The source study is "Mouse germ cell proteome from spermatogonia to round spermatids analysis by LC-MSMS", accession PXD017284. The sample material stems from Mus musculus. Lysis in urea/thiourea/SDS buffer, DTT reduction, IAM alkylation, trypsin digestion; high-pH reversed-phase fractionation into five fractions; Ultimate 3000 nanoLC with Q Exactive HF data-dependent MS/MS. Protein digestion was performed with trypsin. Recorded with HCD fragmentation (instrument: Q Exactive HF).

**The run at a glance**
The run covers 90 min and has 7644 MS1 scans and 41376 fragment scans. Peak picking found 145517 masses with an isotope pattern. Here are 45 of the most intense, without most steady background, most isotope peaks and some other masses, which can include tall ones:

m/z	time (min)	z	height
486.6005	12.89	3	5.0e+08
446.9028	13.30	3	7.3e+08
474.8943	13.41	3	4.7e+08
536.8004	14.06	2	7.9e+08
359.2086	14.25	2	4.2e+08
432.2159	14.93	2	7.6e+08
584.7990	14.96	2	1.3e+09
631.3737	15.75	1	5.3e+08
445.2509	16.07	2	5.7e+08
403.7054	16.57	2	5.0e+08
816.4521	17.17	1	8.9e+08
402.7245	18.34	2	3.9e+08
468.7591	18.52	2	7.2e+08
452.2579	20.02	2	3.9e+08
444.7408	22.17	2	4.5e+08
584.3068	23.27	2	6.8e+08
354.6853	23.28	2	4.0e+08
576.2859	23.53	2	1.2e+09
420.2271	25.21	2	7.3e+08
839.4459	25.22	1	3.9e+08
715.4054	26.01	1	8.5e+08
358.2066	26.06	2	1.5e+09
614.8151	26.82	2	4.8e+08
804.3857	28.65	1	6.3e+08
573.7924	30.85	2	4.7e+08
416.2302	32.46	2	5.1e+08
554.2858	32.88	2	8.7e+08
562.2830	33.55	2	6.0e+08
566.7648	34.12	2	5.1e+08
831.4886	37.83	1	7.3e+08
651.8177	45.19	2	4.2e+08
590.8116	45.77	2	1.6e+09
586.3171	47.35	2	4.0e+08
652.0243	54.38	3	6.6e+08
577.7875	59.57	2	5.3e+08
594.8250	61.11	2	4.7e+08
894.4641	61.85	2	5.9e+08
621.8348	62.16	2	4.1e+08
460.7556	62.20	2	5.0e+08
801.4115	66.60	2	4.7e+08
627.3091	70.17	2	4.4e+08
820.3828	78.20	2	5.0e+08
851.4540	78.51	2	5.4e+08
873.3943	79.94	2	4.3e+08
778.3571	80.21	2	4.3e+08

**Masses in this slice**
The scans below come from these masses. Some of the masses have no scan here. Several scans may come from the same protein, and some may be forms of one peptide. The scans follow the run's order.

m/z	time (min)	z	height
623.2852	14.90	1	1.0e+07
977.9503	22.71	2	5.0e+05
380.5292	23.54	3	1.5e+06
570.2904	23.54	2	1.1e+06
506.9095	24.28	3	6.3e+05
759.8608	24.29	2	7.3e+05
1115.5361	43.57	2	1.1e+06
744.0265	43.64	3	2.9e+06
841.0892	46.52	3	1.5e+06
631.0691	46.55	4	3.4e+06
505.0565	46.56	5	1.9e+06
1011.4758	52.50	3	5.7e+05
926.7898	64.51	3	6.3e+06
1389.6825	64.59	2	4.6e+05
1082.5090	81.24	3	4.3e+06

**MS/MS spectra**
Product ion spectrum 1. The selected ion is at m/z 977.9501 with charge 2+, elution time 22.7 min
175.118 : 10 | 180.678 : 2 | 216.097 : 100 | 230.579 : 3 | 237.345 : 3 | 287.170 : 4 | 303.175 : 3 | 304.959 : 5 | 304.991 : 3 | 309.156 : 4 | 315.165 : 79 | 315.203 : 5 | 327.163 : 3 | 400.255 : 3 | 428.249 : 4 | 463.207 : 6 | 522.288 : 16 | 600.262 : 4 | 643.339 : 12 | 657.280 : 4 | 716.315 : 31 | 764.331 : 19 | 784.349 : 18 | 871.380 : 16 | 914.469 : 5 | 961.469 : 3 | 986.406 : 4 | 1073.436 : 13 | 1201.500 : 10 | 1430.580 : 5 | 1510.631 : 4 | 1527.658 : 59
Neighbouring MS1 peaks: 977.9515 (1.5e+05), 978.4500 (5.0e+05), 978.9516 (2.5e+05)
Proposed peptide: TNVLPTQQSDSPSHC[+57.0215]QR
Assignment confidence: 0.99
Assignments:
175.118 : 10 (y1) | 180.678 : 2 (unassigned) | 216.097 : 100 (b2) | 230.579 : 3 (unassigned) | 237.345 : 3 (unassigned) | 287.170 : 4 (a3) | 303.175 : 3 (y2) | 304.959 : 5 (unassigned) | 304.991 : 3 (unassigned) | 309.156 : 4 (int. PTQ-H2O) | 315.165 : 79 (b3) | 315.203 : 5 (unassigned) | 327.163 : 3 (int. PTQ) | 400.255 : 3 (a4) | 428.249 : 4 (b4) | 463.207 : 6 (y3) | 522.288 : 16 (unassigned) | 600.262 : 4 (y4) | 643.339 : 12 (unassigned) | 657.280 : 4 (int. PTQQSD) | 716.315 : 31 (unassigned) | 764.331 : 19 (y13 2+) | 784.349 : 18 (y6) | 871.380 : 16 (y7) | 914.469 : 5 (unassigned) | 961.469 : 3 (unassigned) | 986.406 : 4 (y8) | 1073.436 : 13 (y9) | 1201.500 : 10 (y10) | 1430.580 : 5 (unassigned) | 1510.631 : 4 (y13-NH3) | 1527.658 : 59 (y13)

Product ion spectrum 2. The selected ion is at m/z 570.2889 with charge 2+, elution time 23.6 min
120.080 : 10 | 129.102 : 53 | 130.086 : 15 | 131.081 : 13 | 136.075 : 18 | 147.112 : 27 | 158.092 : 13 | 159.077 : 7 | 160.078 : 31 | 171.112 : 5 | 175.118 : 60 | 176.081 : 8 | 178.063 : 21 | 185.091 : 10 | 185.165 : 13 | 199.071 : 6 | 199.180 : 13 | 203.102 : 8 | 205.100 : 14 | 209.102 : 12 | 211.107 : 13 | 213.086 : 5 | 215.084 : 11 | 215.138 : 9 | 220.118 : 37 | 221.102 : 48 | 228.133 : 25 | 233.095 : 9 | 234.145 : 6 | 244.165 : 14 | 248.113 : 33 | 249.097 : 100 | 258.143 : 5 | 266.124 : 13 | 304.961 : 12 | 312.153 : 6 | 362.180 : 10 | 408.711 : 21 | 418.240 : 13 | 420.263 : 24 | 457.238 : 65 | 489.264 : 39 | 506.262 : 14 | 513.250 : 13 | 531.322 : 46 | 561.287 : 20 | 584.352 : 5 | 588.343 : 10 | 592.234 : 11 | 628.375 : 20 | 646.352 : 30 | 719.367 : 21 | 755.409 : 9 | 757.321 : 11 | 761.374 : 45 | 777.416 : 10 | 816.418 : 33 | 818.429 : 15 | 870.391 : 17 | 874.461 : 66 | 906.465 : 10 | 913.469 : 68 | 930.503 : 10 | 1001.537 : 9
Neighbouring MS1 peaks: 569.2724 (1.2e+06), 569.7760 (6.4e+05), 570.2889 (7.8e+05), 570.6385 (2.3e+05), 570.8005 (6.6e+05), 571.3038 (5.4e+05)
Proposed peptide: QHLDDITAAR
Assignment confidence: 0.99
Assignments:
120.080 : 10 (unassigned) | 129.102 : 53 (unassigned) | 130.086 : 15 (unassigned) | 131.081 : 13 (unassigned) | 136.075 : 18 (unassigned) | 147.112 : 27 (unassigned) | 158.092 : 13 (y1-NH3) | 159.077 : 7 (unassigned) | 160.078 : 31 (unassigned) | 171.112 : 5 (unassigned) | 175.118 : 60 (y1) | 176.081 : 8 (unassigned) | 178.063 : 21 (unassigned) | 185.091 : 10 (unassigned) | 185.165 : 13 (unassigned) | 199.071 : 6 (unassigned) | 199.180 : 13 (unassigned) | 203.102 : 8 (unassigned) | 205.100 : 14 (unassigned) | 209.102 : 12 (unassigned) | 211.107 : 13 (unassigned) | 213.086 : 5 (unassigned) | 215.084 : 11 (unassigned) | 215.138 : 9 (unassigned) | 220.118 : 37 (unassigned) | 221.102 : 48 (unassigned) | 228.133 : 25 (unassigned) | 233.095 : 9 (unassigned) | 234.145 : 6 (unassigned) | 244.165 : 14 (unassigned) | 248.113 : 33 (b2-H2O) | 249.097 : 100 (b2-NH3) | 258.143 : 5 (unassigned) | 266.124 : 13 (b2) | 304.961 : 12 (unassigned) | 312.153 : 6 (unassigned) | 362.180 : 10 (b3-NH3) | 408.711 : 21 (unassigned) | 418.240 : 13 (y4) | 420.263 : 24 (unassigned) | 457.238 : 65 (unassigned) | 489.264 : 39 (unassigned) | 506.262 : 14 (y9 2+) | 513.250 : 13 (unassigned) | 531.322 : 46 (y5) | 561.287 : 20 (prec-H2O 2+) | 584.352 : 5 (unassigned) | 588.343 : 10 (unassigned) | 592.234 : 11 (b5-NH3) | 628.375 : 20 (unassigned) | 646.352 : 30 (y6) | 719.367 : 21 (unassigned) | 755.409 : 9 (unassigned) | 757.321 : 11 (unassigned) | 761.374 : 45 (y7) | 777.416 : 10 (unassigned) | 816.418 : 33 (unassigned) | 818.429 : 15 (unassigned) | 870.391 : 17 (unassigned) | 874.461 : 66 (y8) | 906.465 : 10 (unassigned) | 913.469 : 68 (unassigned) | 930.503 : 10 (unassigned) | 1001.537 : 9 (unassigned)

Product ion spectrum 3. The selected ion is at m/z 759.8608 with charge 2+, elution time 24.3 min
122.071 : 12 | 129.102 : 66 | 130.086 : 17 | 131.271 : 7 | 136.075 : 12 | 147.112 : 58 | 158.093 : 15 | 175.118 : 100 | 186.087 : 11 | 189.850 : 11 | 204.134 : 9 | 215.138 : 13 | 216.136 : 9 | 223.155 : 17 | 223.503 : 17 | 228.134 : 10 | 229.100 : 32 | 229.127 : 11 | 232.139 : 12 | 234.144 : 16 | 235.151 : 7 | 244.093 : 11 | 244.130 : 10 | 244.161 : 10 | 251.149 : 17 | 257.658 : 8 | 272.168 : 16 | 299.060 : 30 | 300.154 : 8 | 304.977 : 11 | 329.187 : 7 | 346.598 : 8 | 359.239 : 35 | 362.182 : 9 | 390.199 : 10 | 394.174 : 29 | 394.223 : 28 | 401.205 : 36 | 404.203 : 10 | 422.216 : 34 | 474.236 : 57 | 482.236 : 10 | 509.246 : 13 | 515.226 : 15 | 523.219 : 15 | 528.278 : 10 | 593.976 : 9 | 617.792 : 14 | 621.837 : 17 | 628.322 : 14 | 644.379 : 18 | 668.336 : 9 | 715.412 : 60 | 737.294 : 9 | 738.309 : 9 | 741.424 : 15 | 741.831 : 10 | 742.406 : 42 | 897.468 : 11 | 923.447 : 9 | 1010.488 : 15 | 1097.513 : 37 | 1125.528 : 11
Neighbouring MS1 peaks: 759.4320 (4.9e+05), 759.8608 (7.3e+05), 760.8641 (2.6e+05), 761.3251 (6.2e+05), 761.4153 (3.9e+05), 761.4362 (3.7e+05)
Proposed peptide: GGGLHSSSLTVEC[+57.0215]SK
Assignment confidence: 0.99
Assignments:
122.071 : 12 (unassigned) | 129.102 : 66 (y1-H2O) | 130.086 : 17 (y1-NH3) | 131.271 : 7 (unassigned) | 136.075 : 12 (unassigned) | 147.112 : 58 (y1) | 158.093 : 15 (unassigned) | 175.118 : 100 (unassigned) | 186.087 : 11 (unassigned) | 189.850 : 11 (unassigned) | 204.134 : 9 (unassigned) | 215.138 : 13 (unassigned) | 216.136 : 9 (y2-H2O) | 223.155 : 17 (unassigned) | 223.503 : 17 (unassigned) | 228.134 : 10 (int. GGL) | 229.100 : 32 (unassigned) | 229.127 : 11 (unassigned) | 232.139 : 12 (unassigned) | 234.144 : 16 (y2) | 235.151 : 7 (unassigned) | 244.093 : 11 (unassigned) | 244.130 : 10 (unassigned) | 244.161 : 10 (unassigned) | 251.149 : 17 (unassigned) | 257.658 : 8 (unassigned) | 272.168 : 16 (unassigned) | 299.060 : 30 (unassigned) | 300.154 : 8 (unassigned) | 304.977 : 11 (unassigned) | 329.187 : 7 (unassigned) | 346.598 : 8 (unassigned) | 359.239 : 35 (unassigned) | 362.182 : 9 (unassigned) | 390.199 : 10 (unassigned) | 394.174 : 29 (y3) | 394.223 : 28 (unassigned) | 401.205 : 36 (unassigned) | 404.203 : 10 (b5-H2O) | 422.216 : 34 (b5) | 474.236 : 57 (unassigned) | 482.236 : 10 (unassigned) | 509.246 : 13 (b6) | 515.226 : 15 (unassigned) | 523.219 : 15 (y4) | 528.278 : 10 (unassigned) | 593.976 : 9 (unassigned) | 617.792 : 14 (y11 2+) | 621.837 : 17 (unassigned) | 628.322 : 14 (unassigned) | 644.379 : 18 (unassigned) | 668.336 : 9 (unassigned) | 715.412 : 60 (unassigned) | 737.294 : 9 (unassigned) | 738.309 : 9 (unassigned) | 741.424 : 15 (unassigned) | 741.831 : 10 (unassigned) | 742.406 : 42 (unassigned) | 897.468 : 11 (unassigned) | 923.447 : 9 (y8) | 1010.488 : 15 (y9) | 1097.513 : 37 (y10) | 1125.528 : 11 (unassigned)

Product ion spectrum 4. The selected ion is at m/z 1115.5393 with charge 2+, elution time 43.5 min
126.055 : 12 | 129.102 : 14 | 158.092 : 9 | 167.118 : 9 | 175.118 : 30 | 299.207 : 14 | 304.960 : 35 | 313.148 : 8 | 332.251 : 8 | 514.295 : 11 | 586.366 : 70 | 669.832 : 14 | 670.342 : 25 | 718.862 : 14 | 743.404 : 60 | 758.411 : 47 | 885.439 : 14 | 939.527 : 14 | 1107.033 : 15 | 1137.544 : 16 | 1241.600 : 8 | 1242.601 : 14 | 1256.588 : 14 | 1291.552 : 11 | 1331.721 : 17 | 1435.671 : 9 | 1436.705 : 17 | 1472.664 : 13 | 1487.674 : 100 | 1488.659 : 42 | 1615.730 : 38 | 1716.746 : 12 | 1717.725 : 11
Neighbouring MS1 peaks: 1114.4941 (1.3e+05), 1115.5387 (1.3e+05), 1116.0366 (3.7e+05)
Proposed peptide: KGISQTGAPVC[+57.0215]EEDGDAGLGIR
Assignment confidence: 0.90
Assignments:
126.055 : 12 (unassigned) | 129.102 : 14 (unassigned) | 158.092 : 9 (y1-NH3) | 167.118 : 9 (unassigned) | 175.118 : 30 (y1) | 299.207 : 14 (b3) | 304.960 : 35 (unassigned) | 313.148 : 8 (unassigned) | 332.251 : 8 (unassigned) | 514.295 : 11 (b5) | 586.366 : 70 (y6) | 669.832 : 14 (unassigned) | 670.342 : 25 (unassigned) | 718.862 : 14 (unassigned) | 743.404 : 60 (b8) | 758.411 : 47 (y8) | 885.439 : 14 (unassigned) | 939.527 : 14 (b10) | 1107.033 : 15 (prec-NH3 2+) | 1137.544 : 16 (unassigned) | 1241.600 : 8 (unassigned) | 1242.601 : 14 (unassigned) | 1256.588 : 14 (unassigned) | 1291.552 : 11 (y12) | 1331.721 : 17 (unassigned) | 1435.671 : 9 (unassigned) | 1436.705 : 17 (unassigned) | 1472.664 : 13 (b14) | 1487.674 : 100 (y14) | 1488.659 : 42 (unassigned) | 1615.730 : 38 (y16) | 1716.746 : 12 (unassigned) | 1717.725 : 11 (unassigned)

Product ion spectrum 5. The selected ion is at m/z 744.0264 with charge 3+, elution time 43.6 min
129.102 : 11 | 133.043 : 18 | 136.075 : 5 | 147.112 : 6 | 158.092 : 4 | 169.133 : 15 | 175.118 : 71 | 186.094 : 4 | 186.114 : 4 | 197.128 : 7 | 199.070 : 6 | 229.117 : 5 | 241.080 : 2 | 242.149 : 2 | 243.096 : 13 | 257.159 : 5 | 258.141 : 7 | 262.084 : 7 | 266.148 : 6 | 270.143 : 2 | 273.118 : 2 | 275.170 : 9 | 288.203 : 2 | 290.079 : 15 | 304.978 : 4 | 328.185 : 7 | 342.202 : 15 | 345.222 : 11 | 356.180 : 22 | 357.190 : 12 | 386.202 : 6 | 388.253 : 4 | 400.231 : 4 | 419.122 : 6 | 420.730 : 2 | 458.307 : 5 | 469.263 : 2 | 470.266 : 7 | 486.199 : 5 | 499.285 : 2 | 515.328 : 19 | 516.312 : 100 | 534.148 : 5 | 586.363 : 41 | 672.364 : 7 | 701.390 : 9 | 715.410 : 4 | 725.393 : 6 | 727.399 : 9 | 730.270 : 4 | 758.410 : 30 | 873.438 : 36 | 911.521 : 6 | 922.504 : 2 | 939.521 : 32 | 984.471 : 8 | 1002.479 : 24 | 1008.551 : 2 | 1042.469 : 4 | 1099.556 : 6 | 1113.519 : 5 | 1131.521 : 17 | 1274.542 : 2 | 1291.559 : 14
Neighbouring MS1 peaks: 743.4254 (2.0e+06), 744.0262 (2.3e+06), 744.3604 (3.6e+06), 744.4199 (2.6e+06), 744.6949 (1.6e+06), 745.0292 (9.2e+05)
The same neutral mass as scan 4, at another charge and at about the same time. The peaks in common include that scan's b10, y1, y6, y8 and y12.
Proposed peptide: KGISQTGAPVC[+57.0215]EEDGDAGLGIR
Assignment confidence: 0.99
Assignments:
129.102 : 11 (unassigned) | 133.043 : 18 (Imm-C(cam)) | 136.075 : 5 (unassigned) | 147.112 : 6 (unassigned) | 158.092 : 4 (y1-NH3) | 169.133 : 15 (int. PV-CO) | 175.118 : 71 (y1) | 186.094 : 4 (unassigned) | 186.114 : 4 (unassigned) | 197.128 : 7 (int. PV) | 199.070 : 6 (unassigned) | 229.117 : 5 (unassigned) | 241.080 : 2 (unassigned) | 242.149 : 2 (int. AGL) | 243.096 : 13 (unassigned) | 257.159 : 5 (unassigned) | 258.141 : 7 (unassigned) | 262.084 : 7 (int. C[+57.0215]E-CO) | 266.148 : 6 (unassigned) | 270.143 : 2 (unassigned) | 273.118 : 2 (unassigned) | 275.170 : 9 (unassigned) | 288.203 : 2 (y2) | 290.079 : 15 (int. C[+57.0215]E) | 304.978 : 4 (unassigned) | 328.185 : 7 (unassigned) | 342.202 : 15 (unassigned) | 345.222 : 11 (y3) | 356.180 : 22 (unassigned) | 357.190 : 12 (unassigned) | 386.202 : 6 (int. GISQ) | 388.253 : 4 (unassigned) | 400.231 : 4 (unassigned) | 419.122 : 6 (int. C[+57.0215]EE) | 420.730 : 2 (b9 2+) | 458.307 : 5 (y4) | 469.263 : 2 (unassigned) | 470.266 : 7 (b10 2+) | 486.199 : 5 (int. PVC[+57.0215]E) | 499.285 : 2 (unassigned) | 515.328 : 19 (y5) | 516.312 : 100 (unassigned) | 534.148 : 5 (int. C[+57.0215]EED) | 586.363 : 41 (y6) | 672.364 : 7 (b7) | 701.390 : 9 (y7) | 715.410 : 4 (unassigned) | 725.393 : 6 (b8-H2O) | 727.399 : 9 (unassigned) | 730.270 : 4 (int. PVC[+57.0215]EED) | 758.410 : 30 (y8) | 873.438 : 36 (y9) | 911.521 : 6 (a10) | 922.504 : 2 (unassigned) | 939.521 : 32 (b10) | 984.471 : 8 (y10-H2O) | 1002.479 : 24 (y10) | 1008.551 : 2 (unassigned) | 1042.469 : 4 (unassigned) | 1099.556 : 6 (b11) | 1113.519 : 5 (y11-H2O) | 1131.521 : 17 (y11) | 1274.542 : 2 (unassigned) | 1291.559 : 14 (y12)

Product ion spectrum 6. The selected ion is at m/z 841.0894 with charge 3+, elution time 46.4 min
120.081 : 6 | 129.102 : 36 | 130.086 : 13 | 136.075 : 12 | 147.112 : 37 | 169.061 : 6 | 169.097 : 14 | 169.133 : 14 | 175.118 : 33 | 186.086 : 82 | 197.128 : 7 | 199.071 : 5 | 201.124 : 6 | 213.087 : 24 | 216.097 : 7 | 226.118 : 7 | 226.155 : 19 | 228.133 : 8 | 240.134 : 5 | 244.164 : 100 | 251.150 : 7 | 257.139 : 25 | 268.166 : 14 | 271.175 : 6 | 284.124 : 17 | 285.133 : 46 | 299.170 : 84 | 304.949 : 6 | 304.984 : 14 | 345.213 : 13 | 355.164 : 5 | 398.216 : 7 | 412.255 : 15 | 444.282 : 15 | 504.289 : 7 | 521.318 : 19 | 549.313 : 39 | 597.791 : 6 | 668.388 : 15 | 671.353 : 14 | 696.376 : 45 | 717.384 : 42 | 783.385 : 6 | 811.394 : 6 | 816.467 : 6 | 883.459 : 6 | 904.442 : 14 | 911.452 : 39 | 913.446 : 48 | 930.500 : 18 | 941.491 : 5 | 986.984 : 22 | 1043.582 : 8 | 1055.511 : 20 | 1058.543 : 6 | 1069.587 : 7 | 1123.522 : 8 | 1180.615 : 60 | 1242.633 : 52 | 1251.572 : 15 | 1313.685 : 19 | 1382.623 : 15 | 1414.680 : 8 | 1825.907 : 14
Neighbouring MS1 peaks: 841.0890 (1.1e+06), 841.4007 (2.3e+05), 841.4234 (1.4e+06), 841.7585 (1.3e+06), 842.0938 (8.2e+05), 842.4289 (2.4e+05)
Proposed peptide: ANLLHFPSAQEEDKERPDVTPK
Assignment confidence: 0.99
Assignments:
120.081 : 6 (Imm-F) | 129.102 : 36 (y1-H2O) | 130.086 : 13 (y1-NH3) | 136.075 : 12 (unassigned) | 147.112 : 37 (y1) | 169.061 : 6 (b2-NH3) | 169.097 : 14 (unassigned) | 169.133 : 14 (unassigned) | 175.118 : 33 (unassigned) | 186.086 : 82 (b2) | 197.128 : 7 (unassigned) | 199.071 : 5 (unassigned) | 201.124 : 6 (int. VT) | 213.087 : 24 (int. PD) | 216.097 : 7 (unassigned) | 226.118 : 7 (unassigned) | 226.155 : 19 (y2-H2O) | 228.133 : 8 (int. NL) | 240.134 : 5 (unassigned) | 244.164 : 100 (y2) | 251.150 : 7 (int. LH) | 257.139 : 25 (int. HF-CO) | 268.166 : 14 (unassigned) | 271.175 : 6 (a3) | 284.124 : 17 (unassigned) | 285.133 : 46 (int. HF) | 299.170 : 84 (b3) | 304.949 : 6 (unassigned) | 304.984 : 14 (unassigned) | 345.213 : 13 (y3) | 355.164 : 5 (unassigned) | 398.216 : 7 (y7-NH3 2+) | 412.255 : 15 (b4) | 444.282 : 15 (y4) | 504.289 : 7 (unassigned) | 521.318 : 19 (a5) | 549.313 : 39 (b5) | 597.791 : 6 (unassigned) | 668.388 : 15 (a6) | 671.353 : 14 (unassigned) | 696.376 : 45 (b6) | 717.384 : 42 (unassigned) | 783.385 : 6 (unassigned) | 811.394 : 6 (unassigned) | 816.467 : 6 (unassigned) | 883.459 : 6 (unassigned) | 904.442 : 14 (y16-H2O 2+) | 911.452 : 39 (unassigned) | 913.446 : 48 (y16 2+) | 930.500 : 18 (unassigned) | 941.491 : 5 (y8) | 986.984 : 22 (y17 2+) | 1043.582 : 8 (unassigned) | 1055.511 : 20 (y18 2+) | 1058.543 : 6 (unassigned) | 1069.587 : 7 (y9) | 1123.522 : 8 (unassigned) | 1180.615 : 60 (unassigned) | 1242.633 : 52 (unassigned) | 1251.572 : 15 (unassigned) | 1313.685 : 19 (y11) | 1382.623 : 15 (unassigned) | 1414.680 : 8 (unassigned) | 1825.907 : 14 (y16)

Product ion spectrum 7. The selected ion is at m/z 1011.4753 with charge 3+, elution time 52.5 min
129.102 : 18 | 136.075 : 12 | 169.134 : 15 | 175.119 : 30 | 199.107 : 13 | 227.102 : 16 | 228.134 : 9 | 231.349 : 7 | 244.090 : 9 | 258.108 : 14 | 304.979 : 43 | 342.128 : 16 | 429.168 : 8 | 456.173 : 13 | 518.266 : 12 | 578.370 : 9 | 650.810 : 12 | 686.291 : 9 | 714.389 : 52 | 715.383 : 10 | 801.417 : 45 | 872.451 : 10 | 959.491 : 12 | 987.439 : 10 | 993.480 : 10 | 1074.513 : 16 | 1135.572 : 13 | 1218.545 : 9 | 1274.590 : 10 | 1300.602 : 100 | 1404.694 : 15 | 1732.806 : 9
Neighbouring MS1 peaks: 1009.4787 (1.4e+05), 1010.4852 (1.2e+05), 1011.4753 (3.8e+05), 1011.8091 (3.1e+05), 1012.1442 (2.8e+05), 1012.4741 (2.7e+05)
Proposed peptide: [-17.0265]-QSEQPVKPVGPVMDDAAPEDSASPVSQQR
Assignment confidence: 0.90
Assignments:
129.102 : 18 (unassigned) | 136.075 : 12 (unassigned) | 169.134 : 15 (unassigned) | 175.119 : 30 (y1) | 199.107 : 13 (int. PE-CO) | 227.102 : 16 (int. PE) | 228.134 : 9 (unassigned) | 231.349 : 7 (unassigned) | 244.090 : 9 (unassigned) | 258.108 : 14 (int. EQ) | 304.979 : 43 (unassigned) | 342.128 : 16 (int. PED) | 429.168 : 8 (unassigned) | 456.173 : 13 (b4) | 518.266 : 12 (y4) | 578.370 : 9 (unassigned) | 650.810 : 12 (y12 2+) | 686.291 : 9 (unassigned) | 714.389 : 52 (y6) | 715.383 : 10 (unassigned) | 801.417 : 45 (y7) | 872.451 : 10 (y8) | 959.491 : 12 (y9) | 987.439 : 10 (unassigned) | 993.480 : 10 (unassigned) | 1074.513 : 16 (y10) | 1135.572 : 13 (unassigned) | 1218.545 : 9 (unassigned) | 1274.590 : 10 (unassigned) | 1300.602 : 100 (y12) | 1404.694 : 15 (unassigned) | 1732.806 : 9 (b17)

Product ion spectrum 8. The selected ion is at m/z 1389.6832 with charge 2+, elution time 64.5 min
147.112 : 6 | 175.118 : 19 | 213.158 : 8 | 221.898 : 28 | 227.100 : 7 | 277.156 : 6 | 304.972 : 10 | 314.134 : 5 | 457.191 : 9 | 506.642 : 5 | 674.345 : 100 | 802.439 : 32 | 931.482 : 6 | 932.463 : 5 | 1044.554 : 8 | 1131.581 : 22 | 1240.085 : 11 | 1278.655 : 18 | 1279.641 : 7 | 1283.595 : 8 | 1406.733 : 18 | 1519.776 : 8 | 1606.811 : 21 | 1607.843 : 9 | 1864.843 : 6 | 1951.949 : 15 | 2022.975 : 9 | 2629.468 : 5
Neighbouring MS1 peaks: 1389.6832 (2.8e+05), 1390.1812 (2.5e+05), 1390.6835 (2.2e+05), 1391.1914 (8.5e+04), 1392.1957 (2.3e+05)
Proposed peptide: LVSPETEASEESLQFSLEKPTTAER
Assignment confidence: 0.99
Assignments:
147.112 : 6 (unassigned) | 175.118 : 19 (y1) | 213.158 : 8 (b2) | 221.898 : 28 (unassigned) | 227.100 : 7 (int. PE) | 277.156 : 6 (unassigned) | 304.972 : 10 (unassigned) | 314.134 : 5 (int. SPE) | 457.191 : 9 (int. PETE) | 506.642 : 5 (unassigned) | 674.345 : 100 (y6) | 802.439 : 32 (y7) | 931.482 : 6 (y8) | 932.463 : 5 (unassigned) | 1044.554 : 8 (y9) | 1131.581 : 22 (y10) | 1240.085 : 11 (y22 2+) | 1278.655 : 18 (y11) | 1279.641 : 7 (unassigned) | 1283.595 : 8 (y23 2+) | 1406.733 : 18 (y12) | 1519.776 : 8 (y13) | 1606.811 : 21 (y14) | 1607.843 : 9 (unassigned) | 1864.843 : 6 (unassigned) | 1951.949 : 15 (y17) | 2022.975 : 9 (y18) | 2629.468 : 5 (unassigned)

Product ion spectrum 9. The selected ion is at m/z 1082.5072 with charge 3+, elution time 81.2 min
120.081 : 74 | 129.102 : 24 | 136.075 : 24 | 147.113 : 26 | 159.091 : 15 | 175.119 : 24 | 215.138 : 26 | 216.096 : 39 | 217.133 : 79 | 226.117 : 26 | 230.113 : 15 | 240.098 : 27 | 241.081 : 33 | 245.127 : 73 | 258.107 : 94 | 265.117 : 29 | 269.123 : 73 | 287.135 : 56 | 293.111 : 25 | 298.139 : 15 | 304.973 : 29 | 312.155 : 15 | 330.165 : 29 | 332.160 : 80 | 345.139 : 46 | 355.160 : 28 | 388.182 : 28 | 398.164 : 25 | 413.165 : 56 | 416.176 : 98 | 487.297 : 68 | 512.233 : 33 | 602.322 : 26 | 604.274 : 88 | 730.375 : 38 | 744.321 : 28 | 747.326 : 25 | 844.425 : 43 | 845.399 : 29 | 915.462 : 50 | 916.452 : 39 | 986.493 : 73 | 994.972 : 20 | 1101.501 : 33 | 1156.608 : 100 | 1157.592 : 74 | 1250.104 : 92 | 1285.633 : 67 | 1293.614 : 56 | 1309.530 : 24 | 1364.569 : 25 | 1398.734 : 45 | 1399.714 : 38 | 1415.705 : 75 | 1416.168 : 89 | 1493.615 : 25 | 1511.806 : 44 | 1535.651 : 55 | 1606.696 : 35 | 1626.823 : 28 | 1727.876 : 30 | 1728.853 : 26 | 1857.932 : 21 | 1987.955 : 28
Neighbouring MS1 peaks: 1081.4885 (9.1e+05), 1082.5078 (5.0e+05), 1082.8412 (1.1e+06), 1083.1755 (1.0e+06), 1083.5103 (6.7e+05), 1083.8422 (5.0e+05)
Proposed peptide: ASQEPFSPAEDVMETDLLEGLAANQDRPSK
Assignment confidence: 0.99
Assignments:
120.081 : 74 (Imm-F) | 129.102 : 24 (y1-H2O) | 136.075 : 24 (unassigned) | 147.113 : 26 (y1) | 159.091 : 15 (unassigned) | 175.119 : 24 (unassigned) | 215.138 : 26 (unassigned) | 216.096 : 39 (int. SQ) | 217.133 : 79 (int. PF-CO) | 226.117 : 26 (unassigned) | 230.113 : 15 (int. QE-CO) | 240.098 : 27 (int. QE-H2O) | 241.081 : 33 (unassigned) | 245.127 : 73 (int. PF) | 258.107 : 94 (int. QE) | 265.117 : 29 (unassigned) | 269.123 : 73 (b3-H2O) | 287.135 : 56 (b3) | 293.111 : 25 (unassigned) | 298.139 : 15 (int. PAE) | 304.973 : 29 (unassigned) | 312.155 : 15 (int. TDL-H2O) | 330.165 : 29 (int. TDL) | 332.160 : 80 (int. PFS) | 345.139 : 46 (int. SQE) | 355.160 : 28 (int. QEP) | 388.182 : 28 (a4) | 398.164 : 25 (b4-H2O) | 413.165 : 56 (int. PAED) | 416.176 : 98 (b4) | 487.297 : 68 (y4) | 512.233 : 33 (int. PAEDV) | 602.322 : 26 (y5) | 604.274 : 88 (unassigned) | 730.375 : 38 (y6) | 744.321 : 28 (unassigned) | 747.326 : 25 (b7) | 844.425 : 43 (y7) | 845.399 : 29 (unassigned) | 915.462 : 50 (y8) | 916.452 : 39 (unassigned) | 986.493 : 73 (y9) | 994.972 : 20 (unassigned) | 1101.501 : 33 (unassigned) | 1156.608 : 100 (y11) | 1157.592 : 74 (unassigned) | 1250.104 : 92 (y23 2+) | 1285.633 : 67 (y12) | 1293.614 : 56 (y24 2+) | 1309.530 : 24 (unassigned) | 1364.569 : 25 (unassigned) | 1398.734 : 45 (y13) | 1399.714 : 38 (unassigned) | 1415.705 : 75 (y26 2+) | 1416.168 : 89 (unassigned) | 1493.615 : 25 (unassigned) | 1511.806 : 44 (y14) | 1535.651 : 55 (unassigned) | 1606.696 : 35 (unassigned) | 1626.823 : 28 (y15) | 1727.876 : 30 (y16) | 1728.853 : 26 (unassigned) | 1857.932 : 21 (unassigned) | 1987.955 : 28 (y18)

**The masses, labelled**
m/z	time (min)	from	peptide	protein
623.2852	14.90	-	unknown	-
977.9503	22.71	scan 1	TNVLPTQQSDSPSHC[+57.0215]QR	Polr2m
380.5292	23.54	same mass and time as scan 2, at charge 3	QHLDDITAAR	Polr2m
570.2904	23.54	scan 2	QHLDDITAAR	Polr2m
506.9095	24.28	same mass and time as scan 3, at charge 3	GGGLHSSSLTVEC[+57.0215]SK	Tp53bp1
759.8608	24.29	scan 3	GGGLHSSSLTVEC[+57.0215]SK	Tp53bp1
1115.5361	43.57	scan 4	KGISQTGAPVC[+57.0215]EEDGDAGLGIR	Tp53bp1
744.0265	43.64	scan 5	KGISQTGAPVC[+57.0215]EEDGDAGLGIR	Tp53bp1
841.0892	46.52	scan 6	ANLLHFPSAQEEDKERPDVTPK	Tp53bp1
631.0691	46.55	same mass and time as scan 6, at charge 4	ANLLHFPSAQEEDKERPDVTPK	Tp53bp1
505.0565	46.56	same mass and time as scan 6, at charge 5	ANLLHFPSAQEEDKERPDVTPK	Tp53bp1
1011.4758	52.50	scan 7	[-17.0265]-QSEQPVKPVGPVMDDAAPEDSASPVSQQR	Tp53bp1
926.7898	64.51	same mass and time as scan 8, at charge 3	LVSPETEASEESLQFSLEKPTTAER	Tp53bp1
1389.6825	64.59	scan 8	LVSPETEASEESLQFSLEKPTTAER	Tp53bp1
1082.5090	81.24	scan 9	ASQEPFSPAEDVMETDLLEGLAANQDRPSK	Tp53bp1

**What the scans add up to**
- Scans 1 and 2: 2 peptides of DNA-directed RNA polymerase II subunit GRINL1A (Polr2m, Q6P6I6). These scans cover residues 249-265 and 281-290 of its 366 residues.
- Scans 3, 4, 5, 6, 7, 8 and 9: 6 peptides of TP53-binding protein 1 (Tp53bp1, P70399). These scans cover residues 477-491, 981-1005, 1050-1071, 1074-1102, 1109-1138 and 1362-1383 of its 1969 residues.